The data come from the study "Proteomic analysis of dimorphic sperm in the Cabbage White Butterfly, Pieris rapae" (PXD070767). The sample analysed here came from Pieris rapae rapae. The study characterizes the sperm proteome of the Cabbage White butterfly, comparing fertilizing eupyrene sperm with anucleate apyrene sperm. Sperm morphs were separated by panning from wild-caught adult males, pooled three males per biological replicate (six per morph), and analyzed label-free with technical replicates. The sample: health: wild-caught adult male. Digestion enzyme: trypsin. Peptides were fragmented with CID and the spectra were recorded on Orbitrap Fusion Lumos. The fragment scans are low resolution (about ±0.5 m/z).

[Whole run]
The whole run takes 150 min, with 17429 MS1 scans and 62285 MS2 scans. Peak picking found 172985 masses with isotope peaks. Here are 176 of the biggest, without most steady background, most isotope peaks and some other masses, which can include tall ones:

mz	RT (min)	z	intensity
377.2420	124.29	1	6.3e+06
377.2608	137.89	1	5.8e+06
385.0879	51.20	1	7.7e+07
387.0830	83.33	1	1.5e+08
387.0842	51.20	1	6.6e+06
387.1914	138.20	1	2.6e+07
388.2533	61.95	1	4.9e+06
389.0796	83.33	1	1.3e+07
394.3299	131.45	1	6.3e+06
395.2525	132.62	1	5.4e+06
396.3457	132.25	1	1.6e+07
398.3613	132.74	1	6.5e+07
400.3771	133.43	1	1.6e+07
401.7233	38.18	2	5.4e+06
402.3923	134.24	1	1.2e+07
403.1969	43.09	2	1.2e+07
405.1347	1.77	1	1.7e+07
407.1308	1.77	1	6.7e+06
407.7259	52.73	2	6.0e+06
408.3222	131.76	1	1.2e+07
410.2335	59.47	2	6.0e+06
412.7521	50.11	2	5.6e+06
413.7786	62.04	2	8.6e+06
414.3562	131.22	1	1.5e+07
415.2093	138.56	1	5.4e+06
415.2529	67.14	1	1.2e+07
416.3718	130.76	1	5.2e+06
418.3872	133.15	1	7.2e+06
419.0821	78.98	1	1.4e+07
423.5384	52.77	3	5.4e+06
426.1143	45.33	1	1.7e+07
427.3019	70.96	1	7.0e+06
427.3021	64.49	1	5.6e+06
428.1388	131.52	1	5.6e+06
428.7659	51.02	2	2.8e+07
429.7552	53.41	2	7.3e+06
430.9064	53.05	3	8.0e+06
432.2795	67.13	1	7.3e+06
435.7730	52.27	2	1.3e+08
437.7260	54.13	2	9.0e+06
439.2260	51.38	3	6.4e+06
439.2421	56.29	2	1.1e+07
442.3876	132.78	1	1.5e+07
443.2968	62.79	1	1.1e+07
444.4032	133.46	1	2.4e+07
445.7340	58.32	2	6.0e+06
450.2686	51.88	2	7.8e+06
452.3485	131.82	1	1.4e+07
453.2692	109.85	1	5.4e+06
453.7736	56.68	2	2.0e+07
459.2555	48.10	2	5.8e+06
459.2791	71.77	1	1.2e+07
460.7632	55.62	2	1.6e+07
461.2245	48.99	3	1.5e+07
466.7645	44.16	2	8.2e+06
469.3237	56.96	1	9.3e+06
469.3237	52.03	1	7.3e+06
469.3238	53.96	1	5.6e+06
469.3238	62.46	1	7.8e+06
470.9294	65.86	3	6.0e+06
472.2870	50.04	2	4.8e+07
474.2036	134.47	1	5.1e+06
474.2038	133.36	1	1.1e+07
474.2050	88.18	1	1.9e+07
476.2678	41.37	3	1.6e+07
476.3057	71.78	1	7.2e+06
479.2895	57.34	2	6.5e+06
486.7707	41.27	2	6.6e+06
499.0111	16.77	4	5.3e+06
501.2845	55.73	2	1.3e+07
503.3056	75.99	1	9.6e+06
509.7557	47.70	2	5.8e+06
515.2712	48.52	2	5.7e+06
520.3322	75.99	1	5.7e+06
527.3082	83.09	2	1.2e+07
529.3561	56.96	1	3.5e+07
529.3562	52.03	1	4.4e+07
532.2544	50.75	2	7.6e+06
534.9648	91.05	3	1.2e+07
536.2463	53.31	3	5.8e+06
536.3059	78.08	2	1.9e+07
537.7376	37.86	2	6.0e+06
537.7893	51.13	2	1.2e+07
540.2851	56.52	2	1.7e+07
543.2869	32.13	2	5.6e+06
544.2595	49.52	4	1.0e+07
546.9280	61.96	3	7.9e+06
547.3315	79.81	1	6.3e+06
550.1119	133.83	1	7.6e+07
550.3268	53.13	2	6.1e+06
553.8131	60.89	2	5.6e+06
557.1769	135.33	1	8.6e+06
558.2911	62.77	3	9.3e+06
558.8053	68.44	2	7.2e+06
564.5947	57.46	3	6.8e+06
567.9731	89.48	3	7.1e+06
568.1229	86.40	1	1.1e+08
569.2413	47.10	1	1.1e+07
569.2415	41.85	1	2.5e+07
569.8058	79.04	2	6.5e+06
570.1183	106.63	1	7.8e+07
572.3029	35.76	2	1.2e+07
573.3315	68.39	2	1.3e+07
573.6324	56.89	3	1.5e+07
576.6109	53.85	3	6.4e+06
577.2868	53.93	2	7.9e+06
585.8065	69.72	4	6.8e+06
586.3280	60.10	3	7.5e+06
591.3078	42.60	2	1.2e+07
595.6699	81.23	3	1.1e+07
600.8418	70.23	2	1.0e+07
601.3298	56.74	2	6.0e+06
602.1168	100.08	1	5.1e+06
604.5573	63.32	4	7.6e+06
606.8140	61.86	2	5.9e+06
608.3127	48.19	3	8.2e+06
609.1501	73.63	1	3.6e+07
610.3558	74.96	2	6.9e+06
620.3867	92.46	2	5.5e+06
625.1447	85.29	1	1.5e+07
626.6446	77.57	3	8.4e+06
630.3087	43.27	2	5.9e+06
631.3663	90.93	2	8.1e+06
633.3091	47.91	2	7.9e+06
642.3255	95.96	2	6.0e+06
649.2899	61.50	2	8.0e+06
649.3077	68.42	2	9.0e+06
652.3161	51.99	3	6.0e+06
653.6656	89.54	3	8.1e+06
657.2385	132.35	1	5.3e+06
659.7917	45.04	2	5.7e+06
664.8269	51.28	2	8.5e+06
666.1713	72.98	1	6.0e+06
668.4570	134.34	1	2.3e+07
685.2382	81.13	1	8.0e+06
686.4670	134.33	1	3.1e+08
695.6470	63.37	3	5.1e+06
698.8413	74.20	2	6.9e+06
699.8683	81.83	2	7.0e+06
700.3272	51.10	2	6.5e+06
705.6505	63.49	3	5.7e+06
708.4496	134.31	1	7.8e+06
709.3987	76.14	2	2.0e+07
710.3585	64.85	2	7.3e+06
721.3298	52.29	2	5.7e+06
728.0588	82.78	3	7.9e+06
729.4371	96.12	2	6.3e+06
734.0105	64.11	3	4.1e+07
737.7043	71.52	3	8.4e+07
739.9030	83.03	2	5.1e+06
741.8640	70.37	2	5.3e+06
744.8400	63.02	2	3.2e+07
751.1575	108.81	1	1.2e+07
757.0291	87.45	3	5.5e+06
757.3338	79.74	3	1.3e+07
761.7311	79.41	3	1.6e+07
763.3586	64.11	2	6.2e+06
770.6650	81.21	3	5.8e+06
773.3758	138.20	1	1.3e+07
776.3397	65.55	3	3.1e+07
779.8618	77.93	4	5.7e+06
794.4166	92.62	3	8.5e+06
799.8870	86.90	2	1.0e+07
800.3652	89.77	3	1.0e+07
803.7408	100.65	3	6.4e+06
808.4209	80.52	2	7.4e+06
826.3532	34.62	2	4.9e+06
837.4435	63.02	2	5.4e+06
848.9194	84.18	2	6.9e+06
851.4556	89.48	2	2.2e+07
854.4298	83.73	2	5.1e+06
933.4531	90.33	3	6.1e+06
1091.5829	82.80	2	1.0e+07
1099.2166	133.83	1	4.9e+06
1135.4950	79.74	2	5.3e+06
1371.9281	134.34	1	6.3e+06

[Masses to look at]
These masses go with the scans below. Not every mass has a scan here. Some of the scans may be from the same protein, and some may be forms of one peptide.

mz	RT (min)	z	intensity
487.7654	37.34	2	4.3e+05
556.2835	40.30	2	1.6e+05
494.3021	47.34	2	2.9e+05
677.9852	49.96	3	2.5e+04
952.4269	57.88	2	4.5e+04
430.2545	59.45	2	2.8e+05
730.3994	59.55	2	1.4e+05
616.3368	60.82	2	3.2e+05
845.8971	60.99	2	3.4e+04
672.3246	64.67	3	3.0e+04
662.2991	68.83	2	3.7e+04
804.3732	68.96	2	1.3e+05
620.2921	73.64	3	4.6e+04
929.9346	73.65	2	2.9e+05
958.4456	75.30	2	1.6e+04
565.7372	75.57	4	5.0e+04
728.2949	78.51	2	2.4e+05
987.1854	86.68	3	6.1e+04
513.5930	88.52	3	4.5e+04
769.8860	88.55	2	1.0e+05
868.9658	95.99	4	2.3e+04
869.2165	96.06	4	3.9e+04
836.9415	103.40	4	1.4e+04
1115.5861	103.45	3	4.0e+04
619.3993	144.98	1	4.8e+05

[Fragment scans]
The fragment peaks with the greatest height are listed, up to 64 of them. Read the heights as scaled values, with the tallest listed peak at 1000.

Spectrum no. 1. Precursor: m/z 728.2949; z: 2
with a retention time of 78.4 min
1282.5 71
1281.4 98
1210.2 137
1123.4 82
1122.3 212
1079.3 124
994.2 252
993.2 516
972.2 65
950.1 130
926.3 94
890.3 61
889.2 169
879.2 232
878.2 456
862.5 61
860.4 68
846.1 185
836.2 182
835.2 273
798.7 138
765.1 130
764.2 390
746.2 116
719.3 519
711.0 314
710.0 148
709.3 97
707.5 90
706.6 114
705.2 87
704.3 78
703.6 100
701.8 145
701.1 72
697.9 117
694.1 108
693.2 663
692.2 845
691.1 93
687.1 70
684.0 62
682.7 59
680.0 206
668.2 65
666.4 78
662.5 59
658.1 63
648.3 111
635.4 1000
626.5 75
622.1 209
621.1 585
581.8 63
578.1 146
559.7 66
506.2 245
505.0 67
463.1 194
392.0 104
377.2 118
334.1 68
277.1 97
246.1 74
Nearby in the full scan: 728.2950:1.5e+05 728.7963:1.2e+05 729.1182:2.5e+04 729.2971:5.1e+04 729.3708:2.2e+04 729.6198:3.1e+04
Proposed peptides:
#1 GEFEDWADEMAR: 99%
Fragment assignments: y2 (246.1), b3 (334.1), y3 (377.2), b4 (463.1), y4 (506.2), b5 (578.1), y5 (621.1), y5 iso1 (622.1), y10(2+) (635.4), y6 (692.2), prec-18(2+) (719.3), b6-18 (746.2), b6 (764.2), b6 iso1 (765.1), b7 (835.2), b7 iso1 (836.2), y7 (878.2), y7 iso1 (879.2), b8 (950.1), y8 (993.2), y8 iso1 (994.2), b9 (1079.3), y9 (1122.3), y9 iso1 (1123.4), b10 (1210.2), b11 (1281.4), b11 iso1 (1282.5)

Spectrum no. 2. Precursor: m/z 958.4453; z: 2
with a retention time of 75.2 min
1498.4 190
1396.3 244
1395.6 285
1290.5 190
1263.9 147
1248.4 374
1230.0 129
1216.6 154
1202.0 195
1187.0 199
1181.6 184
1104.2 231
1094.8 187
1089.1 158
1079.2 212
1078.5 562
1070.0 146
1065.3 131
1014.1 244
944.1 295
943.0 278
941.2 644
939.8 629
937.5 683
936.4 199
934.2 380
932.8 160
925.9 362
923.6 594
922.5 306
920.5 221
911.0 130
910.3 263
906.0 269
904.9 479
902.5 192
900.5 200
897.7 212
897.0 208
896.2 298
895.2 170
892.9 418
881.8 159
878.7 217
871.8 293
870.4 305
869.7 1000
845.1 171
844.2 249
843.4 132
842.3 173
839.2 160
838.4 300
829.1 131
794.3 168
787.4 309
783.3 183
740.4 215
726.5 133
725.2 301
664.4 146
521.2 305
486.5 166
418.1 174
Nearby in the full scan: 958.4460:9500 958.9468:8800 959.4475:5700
Proposed peptides:
#1 (+57.02)-YSNVFGIGDC(+57.02)INTPSSK: 40%
Fragment assignments: y4 (418.1), b4 (521.2), b6 (725.2), b7 (838.4), b7 iso1 (839.2), y10 (1078.5), y12 (1248.4), y13 (1395.6)

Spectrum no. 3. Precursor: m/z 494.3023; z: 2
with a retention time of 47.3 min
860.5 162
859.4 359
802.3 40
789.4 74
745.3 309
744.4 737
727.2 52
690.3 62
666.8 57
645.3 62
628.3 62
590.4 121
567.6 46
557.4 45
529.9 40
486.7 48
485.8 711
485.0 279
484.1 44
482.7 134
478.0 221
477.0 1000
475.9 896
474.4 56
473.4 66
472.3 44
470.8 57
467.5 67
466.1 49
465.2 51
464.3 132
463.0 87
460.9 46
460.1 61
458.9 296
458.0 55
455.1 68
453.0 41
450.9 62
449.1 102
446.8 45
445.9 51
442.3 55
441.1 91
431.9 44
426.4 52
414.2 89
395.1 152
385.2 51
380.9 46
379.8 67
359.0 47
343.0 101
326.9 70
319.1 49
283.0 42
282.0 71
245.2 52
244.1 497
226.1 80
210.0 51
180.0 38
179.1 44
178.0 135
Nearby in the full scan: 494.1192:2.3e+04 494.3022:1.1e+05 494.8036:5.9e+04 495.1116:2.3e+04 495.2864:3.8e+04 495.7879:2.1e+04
Proposed peptides:
#1 KGLFQAVPK: 99%
Fragment assignments: y2-18 (226.1), y2 (244.1), y3 (343.0), y4 (414.2), b6-17 (628.3), b6 (645.3), b7 (744.4), b7 iso1 (745.3), y7 (802.3), y8 (859.4), y8 iso1 (860.5)

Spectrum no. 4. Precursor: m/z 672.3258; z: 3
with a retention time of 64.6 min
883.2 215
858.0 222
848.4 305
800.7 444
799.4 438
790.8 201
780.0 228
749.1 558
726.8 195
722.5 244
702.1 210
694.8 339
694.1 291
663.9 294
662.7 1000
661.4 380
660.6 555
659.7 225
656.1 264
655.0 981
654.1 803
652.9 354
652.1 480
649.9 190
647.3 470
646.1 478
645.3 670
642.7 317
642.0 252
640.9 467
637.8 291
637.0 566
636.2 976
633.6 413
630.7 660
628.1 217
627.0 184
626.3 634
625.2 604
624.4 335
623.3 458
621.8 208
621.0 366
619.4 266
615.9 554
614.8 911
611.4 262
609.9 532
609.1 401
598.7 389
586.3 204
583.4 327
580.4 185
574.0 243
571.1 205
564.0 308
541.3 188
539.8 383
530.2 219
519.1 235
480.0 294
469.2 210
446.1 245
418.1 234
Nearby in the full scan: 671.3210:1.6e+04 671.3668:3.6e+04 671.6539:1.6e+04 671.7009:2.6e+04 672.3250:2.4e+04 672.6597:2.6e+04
Proposed peptides:
#1 RYSNVFGIGDC(+57.02)INTPSSK: 35%
Fragment assignments: y4 (418.1), y10(2+) (539.8), y12(2+) (625.2), b13(2+) (749.1), b14(2+) (799.4), y16(2+) or b15(2+) (848.4)

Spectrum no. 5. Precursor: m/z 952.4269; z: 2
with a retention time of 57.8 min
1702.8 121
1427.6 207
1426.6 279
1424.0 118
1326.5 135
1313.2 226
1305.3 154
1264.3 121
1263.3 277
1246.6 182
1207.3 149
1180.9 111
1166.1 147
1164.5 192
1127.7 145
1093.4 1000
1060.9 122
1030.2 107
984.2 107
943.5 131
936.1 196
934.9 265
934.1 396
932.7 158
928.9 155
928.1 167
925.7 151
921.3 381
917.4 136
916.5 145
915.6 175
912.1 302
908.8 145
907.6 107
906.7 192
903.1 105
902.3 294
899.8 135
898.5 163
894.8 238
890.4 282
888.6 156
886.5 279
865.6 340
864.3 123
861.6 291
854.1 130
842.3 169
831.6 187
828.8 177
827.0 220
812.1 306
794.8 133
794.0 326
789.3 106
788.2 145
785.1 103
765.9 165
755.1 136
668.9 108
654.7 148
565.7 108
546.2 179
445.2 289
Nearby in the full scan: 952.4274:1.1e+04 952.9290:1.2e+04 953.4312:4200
Proposed peptides:
#1 YSNIYGIGDC(+57.02)TNTPNSK: 90%
Fragment assignments: y4 (445.2), y5 (546.2), y8 (921.3), prec-18(2+) (943.5), y10 (1093.4), y13 (1426.6), y13 iso1 (1427.6)

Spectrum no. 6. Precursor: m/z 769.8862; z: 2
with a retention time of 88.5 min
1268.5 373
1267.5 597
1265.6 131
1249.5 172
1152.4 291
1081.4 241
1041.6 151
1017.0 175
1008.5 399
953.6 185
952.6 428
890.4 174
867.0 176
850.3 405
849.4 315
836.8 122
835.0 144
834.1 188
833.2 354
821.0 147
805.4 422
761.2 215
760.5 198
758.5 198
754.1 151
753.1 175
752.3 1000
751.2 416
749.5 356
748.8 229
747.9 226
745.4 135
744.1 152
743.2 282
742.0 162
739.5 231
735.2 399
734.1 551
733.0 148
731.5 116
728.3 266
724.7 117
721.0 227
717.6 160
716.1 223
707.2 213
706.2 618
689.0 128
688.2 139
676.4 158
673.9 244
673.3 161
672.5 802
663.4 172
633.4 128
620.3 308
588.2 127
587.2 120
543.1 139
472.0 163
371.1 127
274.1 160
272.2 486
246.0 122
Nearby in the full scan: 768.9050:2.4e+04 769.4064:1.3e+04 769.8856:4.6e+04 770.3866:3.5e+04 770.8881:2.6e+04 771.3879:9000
Proposed peptides:
#1 C(+57.02)ILAEFVYDGVPR: 99%
Fragment assignments: a2 (246.0), y2 (272.2), b2 (274.1), y3 (371.1), y5 (543.1), b5 (587.2), y11(2+) (633.4), y6-18 (688.2), y6 (706.2), y6 iso1 (707.2), b6-18 (716.1), b6 (734.1), y7 (805.4), b7 (833.2), b7 iso1 (834.1), y8 (952.6), y8 iso1 (953.6), y9 (1081.4), y10 (1152.4), b11-18 (1249.5), y11 (1265.6), b11 (1267.5), b11 iso1 (1268.5)

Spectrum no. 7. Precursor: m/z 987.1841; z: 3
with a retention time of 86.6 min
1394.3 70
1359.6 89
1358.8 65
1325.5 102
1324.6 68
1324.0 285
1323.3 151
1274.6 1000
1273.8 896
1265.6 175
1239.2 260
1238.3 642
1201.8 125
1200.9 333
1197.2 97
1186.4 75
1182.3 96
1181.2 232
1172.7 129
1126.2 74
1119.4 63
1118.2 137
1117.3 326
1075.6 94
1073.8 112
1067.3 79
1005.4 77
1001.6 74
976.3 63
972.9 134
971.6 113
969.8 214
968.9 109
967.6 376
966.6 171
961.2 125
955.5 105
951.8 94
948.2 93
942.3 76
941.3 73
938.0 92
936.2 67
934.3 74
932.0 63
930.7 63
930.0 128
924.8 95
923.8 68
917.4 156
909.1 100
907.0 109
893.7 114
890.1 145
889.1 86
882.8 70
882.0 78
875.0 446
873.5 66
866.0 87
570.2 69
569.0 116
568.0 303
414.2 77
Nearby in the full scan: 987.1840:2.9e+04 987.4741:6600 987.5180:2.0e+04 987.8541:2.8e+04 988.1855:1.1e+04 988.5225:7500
Proposed peptides:
#1 TAAAVANQSNVVAQNLWNSMYGKPLIAK: 90%
Fragment assignments: b5 (414.2), y15(2+) (882.0), y16(2+) (917.4), y26(3+) (930.0), y19(2+) (1073.8), y20(2+) (1117.3), y21(2+) (1181.2), y22(2+) (1238.3), y23(2+) (1273.8), y24(2+) (1323.3), b14 (1325.5), y25(2+) (1358.8), y26(2+) (1394.3)

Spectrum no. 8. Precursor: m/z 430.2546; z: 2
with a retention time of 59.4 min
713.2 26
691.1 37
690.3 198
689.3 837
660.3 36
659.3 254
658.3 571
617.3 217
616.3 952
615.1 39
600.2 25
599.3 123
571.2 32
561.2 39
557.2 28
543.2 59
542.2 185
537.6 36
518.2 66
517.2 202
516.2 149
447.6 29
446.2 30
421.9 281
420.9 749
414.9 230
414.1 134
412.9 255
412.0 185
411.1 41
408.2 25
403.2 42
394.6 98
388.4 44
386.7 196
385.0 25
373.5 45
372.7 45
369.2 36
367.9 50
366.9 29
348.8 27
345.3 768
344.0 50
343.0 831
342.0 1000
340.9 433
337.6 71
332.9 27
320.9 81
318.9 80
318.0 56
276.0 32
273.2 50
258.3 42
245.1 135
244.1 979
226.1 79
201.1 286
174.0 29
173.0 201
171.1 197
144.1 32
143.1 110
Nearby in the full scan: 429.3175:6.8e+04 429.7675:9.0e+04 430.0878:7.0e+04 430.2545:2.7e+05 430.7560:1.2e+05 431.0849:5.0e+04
Compared with scan 3, the neutral mass is about 128.10 Da lighter. Shared peaks include that scan's y2. Moved by the same mass: that scan's b6 to 517.2 (b5 here), b7 to 616.3 (b6 here).
Proposed peptides:
#1 GLFQAVPK: 99%
Fragment assignments: a2 (143.1), b2 (171.1), y2-18 (226.1), y2 (244.1), y6(2+) (345.3), prec-18(2+) (420.9), b4 (446.2), b5 (517.2), b5 iso1 (518.2), y5 (542.2), y5 iso1 (543.2), b6-17 (599.3), b6-17 iso1 (600.2), b6 (616.3), b6 iso1 (617.3), y6 (689.3), y6 iso1 (690.3)

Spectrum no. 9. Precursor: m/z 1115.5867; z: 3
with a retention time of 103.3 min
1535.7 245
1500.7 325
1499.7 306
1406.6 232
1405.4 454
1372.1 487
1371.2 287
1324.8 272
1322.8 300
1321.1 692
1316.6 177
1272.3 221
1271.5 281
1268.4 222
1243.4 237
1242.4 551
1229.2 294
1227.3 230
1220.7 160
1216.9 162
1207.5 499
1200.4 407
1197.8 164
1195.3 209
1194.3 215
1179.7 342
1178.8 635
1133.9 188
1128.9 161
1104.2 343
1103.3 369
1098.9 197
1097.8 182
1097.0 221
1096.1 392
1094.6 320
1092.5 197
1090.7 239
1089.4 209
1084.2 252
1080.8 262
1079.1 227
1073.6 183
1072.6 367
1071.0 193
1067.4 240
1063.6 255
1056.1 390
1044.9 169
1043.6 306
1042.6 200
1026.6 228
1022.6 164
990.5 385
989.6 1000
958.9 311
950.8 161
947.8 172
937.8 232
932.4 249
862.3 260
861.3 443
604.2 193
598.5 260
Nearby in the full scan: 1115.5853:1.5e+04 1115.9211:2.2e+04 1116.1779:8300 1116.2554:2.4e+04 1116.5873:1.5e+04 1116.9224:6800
Proposed peptides:
#1 GSVIVLEPSPDHYYQPLFTLVGAGVTSVAATR: 90%
Fragment assignments: y6 (604.2), y9 (861.3), y9 iso1 (862.3), y10 (932.4), y11 (989.6), y11 iso1 (990.5), b19-18(2+) (1063.6), b19(2+) (1072.6), b11 (1094.6), b21(2+) (1178.8), b22(2+) (1207.5), b24(2+) (1271.5), b25(2+) (1321.1), b26(2+) (1371.2), b29(2+) (1499.7), b30(2+) (1535.7)

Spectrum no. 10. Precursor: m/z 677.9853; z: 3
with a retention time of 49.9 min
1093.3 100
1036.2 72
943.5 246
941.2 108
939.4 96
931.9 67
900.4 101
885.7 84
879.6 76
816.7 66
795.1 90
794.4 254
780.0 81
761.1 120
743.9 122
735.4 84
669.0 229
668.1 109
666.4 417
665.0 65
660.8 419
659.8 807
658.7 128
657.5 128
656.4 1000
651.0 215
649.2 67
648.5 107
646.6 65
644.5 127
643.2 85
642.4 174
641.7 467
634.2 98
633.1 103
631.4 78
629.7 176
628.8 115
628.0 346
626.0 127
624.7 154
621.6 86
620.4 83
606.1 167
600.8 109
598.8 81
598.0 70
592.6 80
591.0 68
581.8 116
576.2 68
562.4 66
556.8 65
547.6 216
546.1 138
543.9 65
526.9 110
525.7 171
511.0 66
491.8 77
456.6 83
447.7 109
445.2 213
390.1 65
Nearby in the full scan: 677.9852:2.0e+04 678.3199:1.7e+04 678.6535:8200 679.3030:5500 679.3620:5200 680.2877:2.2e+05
Compared with scan 5, the neutral mass is about 128.09 Da heavier. Shared peaks include that scan's y4, y5 and y10.
Proposed peptides:
#1 KYSNIYGIGDC(+57.02)TNTPNSK: 90%
Fragment assignments: y4 (445.2), y5 (546.1), b5 (606.1), b13(2+) (743.9), y7 (761.1), b14(2+) (794.4), b8 (939.4), b17(2+) or y17-18(2+) (943.5), y9 (1036.2), y10 (1093.3)

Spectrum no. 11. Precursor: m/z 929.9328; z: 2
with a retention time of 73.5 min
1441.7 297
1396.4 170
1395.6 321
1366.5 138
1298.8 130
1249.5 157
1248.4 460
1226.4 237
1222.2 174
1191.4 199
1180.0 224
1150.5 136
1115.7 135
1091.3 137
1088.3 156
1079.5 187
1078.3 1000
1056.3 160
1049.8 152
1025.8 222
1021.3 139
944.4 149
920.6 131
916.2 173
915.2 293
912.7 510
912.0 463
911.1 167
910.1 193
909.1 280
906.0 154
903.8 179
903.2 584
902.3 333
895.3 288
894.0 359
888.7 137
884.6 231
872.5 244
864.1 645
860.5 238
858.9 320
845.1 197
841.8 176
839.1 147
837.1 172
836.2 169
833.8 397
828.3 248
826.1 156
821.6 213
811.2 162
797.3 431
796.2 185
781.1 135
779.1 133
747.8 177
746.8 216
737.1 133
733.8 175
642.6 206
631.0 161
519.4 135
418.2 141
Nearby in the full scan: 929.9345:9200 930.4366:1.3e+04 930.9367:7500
Proposed peptides:
#1 YSNVFGIGDC(+57.02)INTPSSK: 99%
Fragment assignments: y4 (418.2), y5 (519.4), b7 (781.1), y9 (1021.3), y10 (1078.3), y11 (1191.4), b11 (1226.4), y12 (1248.4), y12 iso1 (1249.5), y13 (1395.6), b13 (1441.7)

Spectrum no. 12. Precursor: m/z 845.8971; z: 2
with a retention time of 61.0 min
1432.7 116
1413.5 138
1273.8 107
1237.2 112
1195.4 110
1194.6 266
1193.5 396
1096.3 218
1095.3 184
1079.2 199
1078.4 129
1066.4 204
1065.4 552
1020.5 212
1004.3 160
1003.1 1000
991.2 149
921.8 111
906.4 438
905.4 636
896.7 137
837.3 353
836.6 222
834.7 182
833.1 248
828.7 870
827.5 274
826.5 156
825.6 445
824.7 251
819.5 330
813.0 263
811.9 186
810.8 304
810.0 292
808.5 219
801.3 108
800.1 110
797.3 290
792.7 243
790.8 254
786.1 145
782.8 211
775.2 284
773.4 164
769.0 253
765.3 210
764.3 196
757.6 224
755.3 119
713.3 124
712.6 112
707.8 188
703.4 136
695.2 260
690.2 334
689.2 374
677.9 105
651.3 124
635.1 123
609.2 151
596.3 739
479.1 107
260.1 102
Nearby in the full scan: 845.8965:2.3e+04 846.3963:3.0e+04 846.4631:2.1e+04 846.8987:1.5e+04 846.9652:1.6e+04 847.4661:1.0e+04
Proposed peptides:
#1 YNGYGAC(+57.02)PIVTQYGK: 99%
Fragment assignments: b2-18 (260.1), y5 (596.3), y6 (695.2), y14(2+) (764.3), b7 (786.1), y7 (808.5), prec-18(2+) (837.3), y8 (905.4), y8 iso1 (906.4), y9 (1065.4), y9 iso1 (1066.4), b10-17 (1078.4), b10 (1095.3), y11 (1193.5), y11 iso1 (1194.6), y13 (1413.5)

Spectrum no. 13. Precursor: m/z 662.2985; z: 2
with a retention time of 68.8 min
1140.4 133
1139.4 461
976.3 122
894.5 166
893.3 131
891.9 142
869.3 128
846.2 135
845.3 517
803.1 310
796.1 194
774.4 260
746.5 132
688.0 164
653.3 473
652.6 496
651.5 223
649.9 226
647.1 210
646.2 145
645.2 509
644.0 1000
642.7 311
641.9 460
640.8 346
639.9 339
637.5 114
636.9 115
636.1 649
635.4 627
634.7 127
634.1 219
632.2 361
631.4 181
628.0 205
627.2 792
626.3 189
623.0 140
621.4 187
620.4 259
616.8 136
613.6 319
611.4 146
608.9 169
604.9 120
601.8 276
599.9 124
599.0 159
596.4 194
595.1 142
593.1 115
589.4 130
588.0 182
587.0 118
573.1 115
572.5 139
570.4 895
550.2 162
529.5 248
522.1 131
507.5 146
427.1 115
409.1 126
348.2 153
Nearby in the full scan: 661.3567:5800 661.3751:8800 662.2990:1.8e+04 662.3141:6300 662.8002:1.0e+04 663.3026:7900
Proposed peptides:
#1 IAYMADSYFDK: 99%
Fragment assignments: b3 (348.2), y3 (409.1), b5 (550.2), y9(2+) (570.4), y6 (774.4), y7 (845.3), y7 iso1 (846.2), y8 (976.3), y9 (1139.4), y9 iso1 (1140.4)

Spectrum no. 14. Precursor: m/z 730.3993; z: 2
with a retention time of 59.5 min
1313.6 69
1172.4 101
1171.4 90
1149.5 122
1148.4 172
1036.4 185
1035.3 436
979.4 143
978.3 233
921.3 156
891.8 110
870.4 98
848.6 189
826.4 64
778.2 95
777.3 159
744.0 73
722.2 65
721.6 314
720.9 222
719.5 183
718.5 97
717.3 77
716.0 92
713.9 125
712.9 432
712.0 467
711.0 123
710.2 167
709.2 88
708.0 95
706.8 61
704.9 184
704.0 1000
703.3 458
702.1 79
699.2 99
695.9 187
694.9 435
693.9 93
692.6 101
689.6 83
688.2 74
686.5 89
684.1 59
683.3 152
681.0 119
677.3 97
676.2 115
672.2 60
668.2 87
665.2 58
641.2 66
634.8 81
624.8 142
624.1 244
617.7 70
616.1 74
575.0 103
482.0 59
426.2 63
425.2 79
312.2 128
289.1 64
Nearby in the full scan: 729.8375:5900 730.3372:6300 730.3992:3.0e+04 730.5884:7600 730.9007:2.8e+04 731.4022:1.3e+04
Proposed peptides:
#1 VLVIGGGSGGC(+57.02)TIAAK: 99%
Fragment assignments: y3 (289.1), b3 (312.2), b4 (425.2), y13(2+) (575.0), y14(2+) (624.1), b8-18 (665.2), y15(2+) (681.0), b8 (683.3), y7-18 (702.1), y7-17 (703.3), prec-18(2+) (721.6), b9-18 (722.2), y8 (777.3), y8 iso1 (778.2), y10 (921.3), y11 (978.3), y11 iso1 (979.4), y12 (1035.3), y12 iso1 (1036.4), y13 (1148.4), y13 iso1 (1149.5), b13 (1171.4), b15 (1313.6)

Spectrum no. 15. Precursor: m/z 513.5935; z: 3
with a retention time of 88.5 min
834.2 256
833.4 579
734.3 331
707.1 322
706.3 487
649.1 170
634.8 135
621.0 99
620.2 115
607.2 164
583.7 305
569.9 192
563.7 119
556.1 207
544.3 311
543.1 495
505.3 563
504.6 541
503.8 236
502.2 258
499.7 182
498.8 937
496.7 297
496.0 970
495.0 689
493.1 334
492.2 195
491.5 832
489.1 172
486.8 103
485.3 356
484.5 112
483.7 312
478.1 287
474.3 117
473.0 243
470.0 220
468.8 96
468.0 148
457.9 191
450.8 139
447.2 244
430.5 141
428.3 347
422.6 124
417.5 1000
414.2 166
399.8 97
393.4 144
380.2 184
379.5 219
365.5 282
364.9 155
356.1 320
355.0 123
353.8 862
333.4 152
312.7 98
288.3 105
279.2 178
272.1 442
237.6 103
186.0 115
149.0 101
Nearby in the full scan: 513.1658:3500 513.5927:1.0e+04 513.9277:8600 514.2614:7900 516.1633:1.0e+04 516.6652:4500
Same neutral mass as scan 6, in a different charge state and at about the same time. Shared peaks include scan 6's b6, b7, y2, y5 and y6.
Proposed peptides:
#1 C(+57.02)ILAEFVYDGVPR: 99%
Fragment assignments: y2 (272.1), y6(2+) (353.8), b7(2+) (417.5), y4 (428.3), b8(2+) (498.8), y5 (543.1), b11(2+) (634.8), y6 (706.3), b6 (734.3), b7 (833.4), b7 iso1 (834.2)

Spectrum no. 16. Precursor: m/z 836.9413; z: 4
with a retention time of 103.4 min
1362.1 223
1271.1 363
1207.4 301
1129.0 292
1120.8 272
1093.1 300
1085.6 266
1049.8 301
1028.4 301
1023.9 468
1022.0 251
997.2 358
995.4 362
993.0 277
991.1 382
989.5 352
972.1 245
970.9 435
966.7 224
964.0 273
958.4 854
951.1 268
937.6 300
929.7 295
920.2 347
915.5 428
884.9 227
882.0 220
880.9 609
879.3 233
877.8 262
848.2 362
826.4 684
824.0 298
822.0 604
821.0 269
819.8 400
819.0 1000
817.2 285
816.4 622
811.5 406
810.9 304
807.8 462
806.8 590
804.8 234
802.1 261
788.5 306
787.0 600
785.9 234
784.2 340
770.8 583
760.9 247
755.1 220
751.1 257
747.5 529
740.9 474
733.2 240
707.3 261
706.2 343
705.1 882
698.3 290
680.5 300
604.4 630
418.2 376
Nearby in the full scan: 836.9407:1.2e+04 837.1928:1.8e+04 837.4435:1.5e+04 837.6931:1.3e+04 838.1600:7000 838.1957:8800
The same neutral mass as scan 9, at another charge and at about the same time. The peaks in common include that scan's b22(2+), b24(2+), y6 and y11.
Proposed peptides:
#1 GSVIVLEPSPDHYYQPLFTLVGAGVTSVAATR: 90%
Fragment assignments: y4 (418.2), y6 (604.4), b7 (698.3), y7 (705.1), y7 iso1 (706.2), y21(3+) (751.1), y27(3+) (964.0), y11 (989.5), b18(2+) (1022.0), b20(2+) (1129.0), b22(2+) (1207.4), b24(2+) (1271.1), b26-18(2+) (1362.1)

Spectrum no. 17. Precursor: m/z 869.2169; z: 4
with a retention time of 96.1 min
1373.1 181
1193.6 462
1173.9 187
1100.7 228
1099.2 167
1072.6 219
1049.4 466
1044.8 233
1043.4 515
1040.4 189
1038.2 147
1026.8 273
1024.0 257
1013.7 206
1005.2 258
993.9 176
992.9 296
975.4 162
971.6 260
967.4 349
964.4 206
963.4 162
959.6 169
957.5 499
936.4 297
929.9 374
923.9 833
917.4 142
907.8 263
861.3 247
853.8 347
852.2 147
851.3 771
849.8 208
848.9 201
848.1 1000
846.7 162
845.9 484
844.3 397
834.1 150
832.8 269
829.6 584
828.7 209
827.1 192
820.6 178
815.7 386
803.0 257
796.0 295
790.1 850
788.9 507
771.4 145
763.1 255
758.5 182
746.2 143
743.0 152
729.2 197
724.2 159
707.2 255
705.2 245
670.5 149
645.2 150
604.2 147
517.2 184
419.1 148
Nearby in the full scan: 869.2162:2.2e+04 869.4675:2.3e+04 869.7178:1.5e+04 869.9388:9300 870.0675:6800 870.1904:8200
Proposed peptides:
#1 KGSVIVLEPSPDHYYQPLFTLVGAGVTSVAATR selected as M+1: 30%
Fragment assignments: y5 (517.2), y6 (604.2), y7 (705.2), b21(3+) (796.0), b23(3+) (848.1), y9 (861.3), b16(2+) (907.8), b27(3+) (957.5), y11-18 (971.6), b21(2+) (1193.6)

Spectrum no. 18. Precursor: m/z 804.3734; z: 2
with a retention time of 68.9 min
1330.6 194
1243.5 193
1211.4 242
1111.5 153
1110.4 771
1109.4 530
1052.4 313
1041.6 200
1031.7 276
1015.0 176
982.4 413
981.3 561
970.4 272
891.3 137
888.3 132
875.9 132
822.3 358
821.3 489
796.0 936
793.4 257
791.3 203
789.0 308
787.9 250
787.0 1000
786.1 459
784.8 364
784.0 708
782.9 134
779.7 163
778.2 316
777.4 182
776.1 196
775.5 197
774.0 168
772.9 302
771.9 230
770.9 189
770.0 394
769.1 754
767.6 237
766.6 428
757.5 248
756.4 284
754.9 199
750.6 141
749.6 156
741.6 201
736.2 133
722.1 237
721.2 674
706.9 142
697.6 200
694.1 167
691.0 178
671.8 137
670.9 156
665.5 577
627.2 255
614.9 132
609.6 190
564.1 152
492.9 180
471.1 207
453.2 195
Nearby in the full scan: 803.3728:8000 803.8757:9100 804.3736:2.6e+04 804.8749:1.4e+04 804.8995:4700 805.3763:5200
Proposed peptides:
#1 YDGYGAC(+57.02)PILTSYK: 99%
Fragment assignments: a4 (471.1), b6 (627.2), y12(2+) (665.5), b7-18 (769.1), b7-18 iso1 (770.0), b7 (787.0), b7 iso1 (787.9), y7 (821.3), y8 (981.3), y8 iso1 (982.4), y9 (1052.4), y10 (1109.4), b10 (1110.4), b10 iso1 (1111.5), b11 (1211.4)

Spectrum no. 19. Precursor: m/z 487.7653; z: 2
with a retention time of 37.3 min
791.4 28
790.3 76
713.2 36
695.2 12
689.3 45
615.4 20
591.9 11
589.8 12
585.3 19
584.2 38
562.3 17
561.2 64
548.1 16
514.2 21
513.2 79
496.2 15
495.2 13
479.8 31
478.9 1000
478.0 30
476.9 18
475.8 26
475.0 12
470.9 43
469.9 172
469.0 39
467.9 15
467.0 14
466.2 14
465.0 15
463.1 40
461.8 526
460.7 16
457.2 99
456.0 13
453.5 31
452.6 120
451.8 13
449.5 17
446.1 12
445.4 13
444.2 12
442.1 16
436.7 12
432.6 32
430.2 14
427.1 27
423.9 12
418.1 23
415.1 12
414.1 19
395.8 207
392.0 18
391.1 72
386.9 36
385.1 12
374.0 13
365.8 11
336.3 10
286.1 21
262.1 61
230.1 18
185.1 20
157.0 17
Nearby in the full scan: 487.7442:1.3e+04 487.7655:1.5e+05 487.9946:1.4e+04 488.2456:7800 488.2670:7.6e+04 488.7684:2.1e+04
Proposed peptides:
#1 ALTQVAESR: 99%
Fragment assignments: b2 (185.1), y2 (262.1), b3 (286.1), y3 (391.1), y3 iso1 (392.0), y7(2+) (395.8), y8(2+) (452.6), prec-18(2+) (478.9), b5 (513.2), b5 iso1 (514.2), y5 (561.2), y5 iso1 (562.3), b6 (584.2), b6 iso1 (585.3), y6 (689.3), b7 (713.2), y7 (790.3), y7 iso1 (791.4)

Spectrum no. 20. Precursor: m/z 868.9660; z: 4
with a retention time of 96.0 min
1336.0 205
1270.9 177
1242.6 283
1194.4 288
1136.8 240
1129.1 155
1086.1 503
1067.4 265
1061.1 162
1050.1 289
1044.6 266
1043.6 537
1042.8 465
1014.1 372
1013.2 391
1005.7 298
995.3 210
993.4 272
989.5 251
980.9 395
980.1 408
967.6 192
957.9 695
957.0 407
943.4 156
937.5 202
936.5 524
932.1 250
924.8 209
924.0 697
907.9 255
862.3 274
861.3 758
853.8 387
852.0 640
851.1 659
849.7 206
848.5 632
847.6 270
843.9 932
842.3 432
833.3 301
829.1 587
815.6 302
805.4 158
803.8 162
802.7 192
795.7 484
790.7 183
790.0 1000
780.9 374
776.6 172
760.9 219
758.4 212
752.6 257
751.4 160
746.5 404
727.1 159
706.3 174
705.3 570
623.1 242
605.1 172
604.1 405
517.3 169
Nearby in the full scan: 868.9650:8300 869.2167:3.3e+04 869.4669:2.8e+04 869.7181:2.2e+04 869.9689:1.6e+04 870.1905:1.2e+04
Against scan 9, the neutral mass is about 128.10 Da heavier. The peaks in common include scan 9's y6, y9 and y11. Shifted by that mass, divided by the ion's charge: scan 9's b19(2+) to 1136.8 (b20(2+) here), b21(2+) to 1242.6 (b22(2+) here).
Proposed peptides:
#1 KGSVIVLEPSPDHYYQPLFTLVGAGVTSVAATR: 90%
Fragment assignments: y5 (517.3), y6 (604.1), y6 iso1 (605.1), y7 (705.3), y7 iso1 (706.3), b22(3+) (829.1), y24(3+) (851.1), y9 (861.3), y9 iso1 (862.3), b16(2+) (907.9), y11 (989.5), b19(2+) (1086.1), b20(2+) (1136.8), b22(2+) (1242.6), b23(2+) (1270.9)

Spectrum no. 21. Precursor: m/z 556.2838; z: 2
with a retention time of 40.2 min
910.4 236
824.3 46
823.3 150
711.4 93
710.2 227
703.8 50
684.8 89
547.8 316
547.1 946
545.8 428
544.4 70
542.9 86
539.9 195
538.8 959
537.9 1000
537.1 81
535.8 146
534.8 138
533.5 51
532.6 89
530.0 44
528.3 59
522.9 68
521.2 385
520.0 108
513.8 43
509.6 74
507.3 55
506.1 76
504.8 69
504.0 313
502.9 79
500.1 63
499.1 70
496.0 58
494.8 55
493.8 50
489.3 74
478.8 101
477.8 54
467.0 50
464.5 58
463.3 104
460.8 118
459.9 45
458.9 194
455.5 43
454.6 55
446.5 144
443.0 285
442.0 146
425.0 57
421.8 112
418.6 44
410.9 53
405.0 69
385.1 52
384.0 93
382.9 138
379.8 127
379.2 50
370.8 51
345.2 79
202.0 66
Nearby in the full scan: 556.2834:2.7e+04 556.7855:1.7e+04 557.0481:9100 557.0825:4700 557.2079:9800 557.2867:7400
Proposed peptides:
#1 NSSITYTTPK: 99%
Fragment assignments: b2 (202.0), y3 (345.2), prec-18(2+) (547.1), y6 (710.2), y6 iso1 (711.4), y7 (823.3), y7 iso1 (824.3), y8 (910.4)

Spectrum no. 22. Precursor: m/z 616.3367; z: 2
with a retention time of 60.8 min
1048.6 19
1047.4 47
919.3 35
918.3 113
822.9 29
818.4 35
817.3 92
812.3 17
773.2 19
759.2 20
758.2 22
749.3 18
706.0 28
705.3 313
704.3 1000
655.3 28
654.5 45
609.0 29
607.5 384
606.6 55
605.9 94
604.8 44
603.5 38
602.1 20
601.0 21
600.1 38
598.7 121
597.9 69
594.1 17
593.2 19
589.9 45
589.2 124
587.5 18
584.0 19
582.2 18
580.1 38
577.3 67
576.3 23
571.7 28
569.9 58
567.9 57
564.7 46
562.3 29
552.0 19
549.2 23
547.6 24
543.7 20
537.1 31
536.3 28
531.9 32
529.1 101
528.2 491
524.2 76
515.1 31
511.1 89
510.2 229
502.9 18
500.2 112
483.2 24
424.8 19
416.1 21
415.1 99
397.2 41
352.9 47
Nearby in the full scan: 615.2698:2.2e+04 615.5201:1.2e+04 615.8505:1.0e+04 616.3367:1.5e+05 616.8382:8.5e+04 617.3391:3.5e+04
Proposed peptides:
#1 IAETLPFNQAK: 99%
Fragment assignments: b4-18 (397.2), b4 (415.1), b4 iso1 (416.1), a5 (500.2), b5-18 (510.2), b5-18 iso1 (511.1), y9(2+) (524.2), b5 (528.2), b5 iso1 (529.1), y5-18 (589.2), prec-18(2+) (607.5), y6 (704.3), y6 iso1 (705.3), y7 (817.3), y7 iso1 (818.4), y8 (918.3), y8 iso1 (919.3), y9 (1047.4)

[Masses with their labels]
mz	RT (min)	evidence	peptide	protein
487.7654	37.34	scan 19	ALTQVAESR	a variant or close relative of Sulfide:quinone oxidoreductase, mitochondrial (A0A9P0SDK7)
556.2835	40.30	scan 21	NSSITYTTPK	Sulfide:quinone oxidoreductase, mitochondrial (A0A9P0SDK7)
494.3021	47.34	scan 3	KGLFQAVPK	Nuclear receptor coactivator 6 TRADD-N domain-containing protein (A0A9P0TDB9)
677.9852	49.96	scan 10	KYSNIYGIGDC(+57.02)TNTPNSK	Sulfide:quinone oxidoreductase, mitochondrial (A0A9P0SDK7)
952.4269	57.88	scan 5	YSNIYGIGDC(+57.02)TNTPNSK	Sulfide:quinone oxidoreductase, mitochondrial (A0A9P0SDK7)
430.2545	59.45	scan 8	GLFQAVPK	Nuclear receptor coactivator 6 TRADD-N domain-containing protein (A0A9P0TDB9)
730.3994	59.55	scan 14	VLVIGGGSGGC(+57.02)TIAAK	Sulfide:quinone oxidoreductase, mitochondrial (A0A9P0SDK7)
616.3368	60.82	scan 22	IAETLPFNQAK	Sulfide:quinone oxidoreductase, mitochondrial (A0A9P0SDK7)
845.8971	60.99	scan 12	YNGYGAC(+57.02)PIVTQYGK	Sulfide:quinone oxidoreductase, mitochondrial (A0A9P0SDK7)
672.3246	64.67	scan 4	RYSNVFGIGDC(+57.02)INTPSSK (only a guess)	a variant or close relative of Sulfide:quinone oxidoreductase, mitochondrial (A0A9P0SDK7), if the peptide is right
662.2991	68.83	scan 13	IAYMADSYFDK	Sulfide:quinone oxidoreductase, mitochondrial (A0A9P0SDK7)
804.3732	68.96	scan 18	YDGYGAC(+57.02)PILTSYK	Sulfide:quinone oxidoreductase, mitochondrial (A0A9P0SDK7)
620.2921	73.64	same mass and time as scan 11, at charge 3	YSNVFGIGDC(+57.02)INTPSSK	a variant or close relative of Sulfide:quinone oxidoreductase, mitochondrial (A0A9P0SDK7)
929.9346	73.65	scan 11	YSNVFGIGDC(+57.02)INTPSSK	a variant or close relative of Sulfide:quinone oxidoreductase, mitochondrial (A0A9P0SDK7)
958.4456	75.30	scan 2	(+57.02)-YSNVFGIGDC(+57.02)INTPSSK (only a guess)	a variant or close relative of Sulfide:quinone oxidoreductase, mitochondrial (A0A9P0SDK7), if the peptide is right
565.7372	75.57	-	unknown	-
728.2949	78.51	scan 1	GEFEDWADEMAR	Nuclear receptor coactivator 6 TRADD-N domain-containing protein (A0A9P0TDB9)
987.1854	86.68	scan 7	TAAAVANQSNVVAQNLWNSMYGKPLIAK	Sulfide:quinone oxidoreductase, mitochondrial (A0A9P0SDK7)
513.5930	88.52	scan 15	C(+57.02)ILAEFVYDGVPR	Sulfide:quinone oxidoreductase, mitochondrial (A0A9P0SDK7)
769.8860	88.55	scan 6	C(+57.02)ILAEFVYDGVPR	Sulfide:quinone oxidoreductase, mitochondrial (A0A9P0SDK7)
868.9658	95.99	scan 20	KGSVIVLEPSPDHYYQPLFTLVGAGVTSVAATR	Sulfide:quinone oxidoreductase, mitochondrial (A0A9P0SDK7)
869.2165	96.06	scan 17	KGSVIVLEPSPDHYYQPLFTLVGAGVTSVAATR selected as M+1 (only a guess)	Sulfide:quinone oxidoreductase, mitochondrial (A0A9P0SDK7), if the peptide is right
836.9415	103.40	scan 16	GSVIVLEPSPDHYYQPLFTLVGAGVTSVAATR	Sulfide:quinone oxidoreductase, mitochondrial (A0A9P0SDK7)
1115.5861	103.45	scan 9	GSVIVLEPSPDHYYQPLFTLVGAGVTSVAATR	Sulfide:quinone oxidoreductase, mitochondrial (A0A9P0SDK7)
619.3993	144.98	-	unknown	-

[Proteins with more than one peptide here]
- Scans 1, 3 and 8: 3 peptides of Nuclear receptor coactivator 6 TRADD-N domain-containing protein (PIBRA_LOCUS4331, A0A9P0TDB9, Pieris brassicae). These scans cover residues 76-96 of its 1695 residues.
- Scans 5, 6, 7, 9, 10, 11, 12, 13, 14, 15, 16, 18, 19, 20, 21 and 22: 14 peptides of Sulfide:quinone oxidoreductase, mitochondrial (PIBRA_LOCUS179, A0A9P0SDK7, Pieris brassicae) or of its close relatives. Scans 2, 4 and 17 may belong here too.